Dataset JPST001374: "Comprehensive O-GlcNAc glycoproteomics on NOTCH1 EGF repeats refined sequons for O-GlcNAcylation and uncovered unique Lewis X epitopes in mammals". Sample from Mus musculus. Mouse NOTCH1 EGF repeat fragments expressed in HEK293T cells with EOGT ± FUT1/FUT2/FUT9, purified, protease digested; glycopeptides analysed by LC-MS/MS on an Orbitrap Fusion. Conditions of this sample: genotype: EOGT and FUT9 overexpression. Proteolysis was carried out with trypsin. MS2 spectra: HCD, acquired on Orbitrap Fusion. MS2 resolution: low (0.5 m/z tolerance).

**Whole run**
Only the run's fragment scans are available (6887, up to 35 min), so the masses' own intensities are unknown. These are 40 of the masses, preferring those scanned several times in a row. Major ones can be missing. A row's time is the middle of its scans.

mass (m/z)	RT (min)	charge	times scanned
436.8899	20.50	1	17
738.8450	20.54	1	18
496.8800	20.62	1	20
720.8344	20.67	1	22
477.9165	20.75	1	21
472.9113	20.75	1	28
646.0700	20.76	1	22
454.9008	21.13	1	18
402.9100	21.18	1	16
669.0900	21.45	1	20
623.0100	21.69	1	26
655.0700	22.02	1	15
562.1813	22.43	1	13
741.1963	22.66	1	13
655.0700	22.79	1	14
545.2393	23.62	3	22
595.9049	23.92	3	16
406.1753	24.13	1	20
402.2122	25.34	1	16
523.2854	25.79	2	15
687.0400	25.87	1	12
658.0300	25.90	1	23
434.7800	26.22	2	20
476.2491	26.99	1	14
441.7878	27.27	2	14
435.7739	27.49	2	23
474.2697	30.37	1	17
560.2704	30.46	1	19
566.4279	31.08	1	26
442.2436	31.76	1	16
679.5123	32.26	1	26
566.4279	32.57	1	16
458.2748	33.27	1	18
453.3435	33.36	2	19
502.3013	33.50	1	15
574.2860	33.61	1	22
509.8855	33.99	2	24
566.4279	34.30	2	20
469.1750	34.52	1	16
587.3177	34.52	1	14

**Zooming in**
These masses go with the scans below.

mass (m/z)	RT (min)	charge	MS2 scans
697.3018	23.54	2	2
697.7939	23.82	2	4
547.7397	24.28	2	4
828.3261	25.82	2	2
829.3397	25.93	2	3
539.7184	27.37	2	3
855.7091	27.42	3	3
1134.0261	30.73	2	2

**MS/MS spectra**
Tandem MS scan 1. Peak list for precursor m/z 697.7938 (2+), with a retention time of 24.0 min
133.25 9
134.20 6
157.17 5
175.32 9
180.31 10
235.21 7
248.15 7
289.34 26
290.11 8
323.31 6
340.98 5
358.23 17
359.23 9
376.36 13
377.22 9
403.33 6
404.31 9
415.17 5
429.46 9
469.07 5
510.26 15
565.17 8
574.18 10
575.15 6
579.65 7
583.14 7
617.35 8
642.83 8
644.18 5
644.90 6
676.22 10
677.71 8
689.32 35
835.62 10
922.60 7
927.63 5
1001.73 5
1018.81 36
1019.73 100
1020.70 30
Possible peptides:
- C[Carbamidomethyl]SQPSGTC[Carbamidomethyl]LN[Deamidated]GGR (fair)
Peak identities: 1019.73 y10, 1020.70 y10 iso1, 289.34 y3, 358.23 b3-18, 376.36 b3, 835.62 y8, 404.31 y4, 175.32 y1, 133.25 a1, 617.35 b6, 677.71 y6, 922.60 y9, 248.15 b2, 1001.73 y10-18, 157.17 y1-18

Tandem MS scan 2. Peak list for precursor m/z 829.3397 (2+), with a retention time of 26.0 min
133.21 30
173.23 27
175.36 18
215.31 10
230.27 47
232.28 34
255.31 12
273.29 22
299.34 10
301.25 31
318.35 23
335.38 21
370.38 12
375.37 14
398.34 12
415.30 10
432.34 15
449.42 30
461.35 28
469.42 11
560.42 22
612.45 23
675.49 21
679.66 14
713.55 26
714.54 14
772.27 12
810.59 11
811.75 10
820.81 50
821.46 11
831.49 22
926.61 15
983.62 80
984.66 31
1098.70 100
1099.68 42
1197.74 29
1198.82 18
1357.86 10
Possible peptides:
- N[Deamidated]GGAC[Carbamidomethyl]VDGVNTYNC[Carbamidomethyl]R (good)
Peak identities: 1098.70 y9, 983.62 y8, 820.81 prec-18^2, 230.27 b3, 1099.68 y9 iso1, 984.66 y8 iso1, 301.25 b4, 449.42 y3, 1197.74 y10, 461.35 b5, 173.23 b2, 713.55 y5, 318.35 y2-17, 612.45 y4, 560.42 b6, 831.49 b9, 273.29 a4, 675.49 b7, 335.38 y2, 175.36 y1, 1198.82 y10 iso1, 926.61 y7, 432.34 y3-17, 714.54 y5 iso1, 679.66 y11^2, 772.27 y14^2, 810.59 y6-17, 1357.86 y11

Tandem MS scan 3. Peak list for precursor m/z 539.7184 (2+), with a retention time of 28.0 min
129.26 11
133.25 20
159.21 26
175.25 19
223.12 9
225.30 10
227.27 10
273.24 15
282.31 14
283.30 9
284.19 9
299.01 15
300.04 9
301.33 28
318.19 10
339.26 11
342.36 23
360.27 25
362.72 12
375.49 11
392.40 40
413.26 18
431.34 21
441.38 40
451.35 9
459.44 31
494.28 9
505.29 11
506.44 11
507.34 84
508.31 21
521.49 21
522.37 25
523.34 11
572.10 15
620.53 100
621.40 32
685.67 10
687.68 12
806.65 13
Possible peptides:
- MMEDDGQPR (fair)
Peak identities: 507.34 b4, 392.40 b3, 508.31 b4 iso1, 175.25 y1, 687.68 y6

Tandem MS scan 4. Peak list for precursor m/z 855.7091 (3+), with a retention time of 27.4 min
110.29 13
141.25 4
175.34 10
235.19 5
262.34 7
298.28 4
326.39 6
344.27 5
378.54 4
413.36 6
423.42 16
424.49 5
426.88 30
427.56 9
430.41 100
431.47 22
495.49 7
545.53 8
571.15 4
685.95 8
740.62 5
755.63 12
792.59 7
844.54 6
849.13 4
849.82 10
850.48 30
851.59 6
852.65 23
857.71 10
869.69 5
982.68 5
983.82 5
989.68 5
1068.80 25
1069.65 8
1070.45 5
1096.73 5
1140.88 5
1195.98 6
Possible peptides:
- GTQGVHC[Carbamidomethyl]EINVDDC[Trioxidation]HPPLDPASR (good)
Peak identities: 430.41 y4, 426.88 y8^2, 1068.80 b19^2, 852.65 y8, 431.47 y4 iso1, 110.29 imm H, 755.63 y7, 175.34 y1, 857.71 b15^2, 685.95 y12^2, 545.53 y5, 792.59 y14^2, 262.34 y2, 495.49 y9^2, 326.39 b4-18, 869.69 b8, 989.68 y9, 982.68 b9, 344.27 b4, 1096.73 b10, 740.62 b7, 378.54 y7^2, 571.15 y10^2, 141.25 b2-18

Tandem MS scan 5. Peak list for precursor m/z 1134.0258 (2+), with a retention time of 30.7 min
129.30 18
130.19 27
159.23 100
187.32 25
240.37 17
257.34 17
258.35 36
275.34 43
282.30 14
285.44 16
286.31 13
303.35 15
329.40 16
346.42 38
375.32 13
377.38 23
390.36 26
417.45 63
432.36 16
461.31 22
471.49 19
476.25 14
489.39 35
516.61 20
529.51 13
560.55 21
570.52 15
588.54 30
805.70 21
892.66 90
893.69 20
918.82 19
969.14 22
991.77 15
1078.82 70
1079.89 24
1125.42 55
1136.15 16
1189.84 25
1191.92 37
Possible peptides:
- SGWTGVNC[Carbamidomethyl]DVLSVSC[Carbamidomethyl]EVAAQK (firm)
Peak identities: 159.23 imm W, 892.66 y8, 1078.82 y10, 417.45 y4, 1125.42 prec-18^2, 275.34 y2, 346.42 y3, 1191.92 y11, 258.35 y2-17, 489.39 b5, 588.54 b6, 1189.84 b11, 1079.89 y10 iso1, 969.14 y18^2, 461.31 a5, 805.70 y7, 560.55 a6, 516.61 y5, 893.69 y8 iso1, 918.82 y17^2, 471.49 b5-18, 129.30 y1-18, 257.34 y2-18, 329.40 y3-17, 432.36 b4, 991.77 y9, 303.35 a3, 570.52 b6-18

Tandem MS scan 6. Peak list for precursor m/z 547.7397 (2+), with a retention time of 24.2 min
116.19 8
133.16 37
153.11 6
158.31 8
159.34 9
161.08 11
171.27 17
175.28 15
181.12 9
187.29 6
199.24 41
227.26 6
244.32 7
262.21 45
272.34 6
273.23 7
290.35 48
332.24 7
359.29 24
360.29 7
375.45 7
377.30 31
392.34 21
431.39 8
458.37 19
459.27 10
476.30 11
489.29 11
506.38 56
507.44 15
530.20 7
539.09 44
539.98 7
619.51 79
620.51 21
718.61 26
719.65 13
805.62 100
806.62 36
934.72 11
Possible peptides:
- C[Carbamidomethyl]ESVINGC[Carbamidomethyl]R (firm)
Peak identities: 805.62 y7, 619.51 y5, 506.38 y4, 290.35 b2, 262.21 a2, 539.09 prec-18^2, 133.16 a1, 806.62 y7 iso1, 377.30 b3, 718.61 y6, 359.29 b3-18, 392.34 y3, 620.51 y5 iso1, 458.37 b4-18, 175.28 y1, 507.44 y4 iso1, 719.65 y6 iso1, 934.72 y8, 489.29 y4-17, 476.30 b4, 158.31 y1-17, 273.23 b2-17, 375.45 y3-17, 272.34 b2-18

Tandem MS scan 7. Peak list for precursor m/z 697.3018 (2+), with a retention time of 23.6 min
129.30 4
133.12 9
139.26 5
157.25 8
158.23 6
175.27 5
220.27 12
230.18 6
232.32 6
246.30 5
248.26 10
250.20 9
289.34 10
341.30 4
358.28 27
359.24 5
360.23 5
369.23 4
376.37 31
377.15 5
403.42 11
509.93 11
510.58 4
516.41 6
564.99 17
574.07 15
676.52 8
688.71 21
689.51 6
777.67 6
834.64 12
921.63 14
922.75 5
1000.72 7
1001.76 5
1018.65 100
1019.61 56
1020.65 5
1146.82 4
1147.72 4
Possible peptides:
- C[Carbamidomethyl]SQPSGTC[Carbamidomethyl]LNGGR (firm)
Peak identities: 1018.65 y10, 1019.61 y10 iso1, 376.37 b3, 358.28 b3-18, 688.71 prec-18^2, 564.99 y11-18^2, 574.07 y11^2, 921.63 y9, 220.27 a2, 834.64 y8, 403.42 y4, 509.93 y10^2, 248.26 b2, 289.34 y3, 133.12 a1, 676.52 y6, 157.25 y1-18, 1000.72 y10-18, 230.18 b2-18, 232.32 y2, 777.67 y7, 516.41 y5, 175.27 y1, 1001.76 y10-18 iso1, 922.75 y9 iso1, 1146.82 y11

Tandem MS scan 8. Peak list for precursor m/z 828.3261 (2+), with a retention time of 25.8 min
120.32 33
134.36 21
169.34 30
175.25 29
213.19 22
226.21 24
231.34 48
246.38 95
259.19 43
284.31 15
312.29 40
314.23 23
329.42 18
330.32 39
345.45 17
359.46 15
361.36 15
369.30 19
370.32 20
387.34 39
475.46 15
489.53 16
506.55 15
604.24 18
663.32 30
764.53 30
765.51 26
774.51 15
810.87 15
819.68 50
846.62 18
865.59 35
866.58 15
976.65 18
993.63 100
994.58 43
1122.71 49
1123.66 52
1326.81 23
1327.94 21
Possible peptides: unassigned

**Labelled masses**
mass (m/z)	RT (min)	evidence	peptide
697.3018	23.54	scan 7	C[Carbamidomethyl]SQPSGTC[Carbamidomethyl]LNGGR
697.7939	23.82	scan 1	C[Carbamidomethyl]SQPSGTC[Carbamidomethyl]LN[Deamidated]GGR (uncertain)
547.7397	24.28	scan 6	C[Carbamidomethyl]ESVINGC[Carbamidomethyl]R
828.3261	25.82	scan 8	unknown
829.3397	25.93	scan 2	N[Deamidated]GGAC[Carbamidomethyl]VDGVNTYNC[Carbamidomethyl]R
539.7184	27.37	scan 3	MMEDDGQPR (uncertain)
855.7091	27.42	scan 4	GTQGVHC[Carbamidomethyl]EINVDDC[Trioxidation]HPPLDPASR
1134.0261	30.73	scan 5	SGWTGVNC[Carbamidomethyl]DVLSVSC[Carbamidomethyl]EVAAQK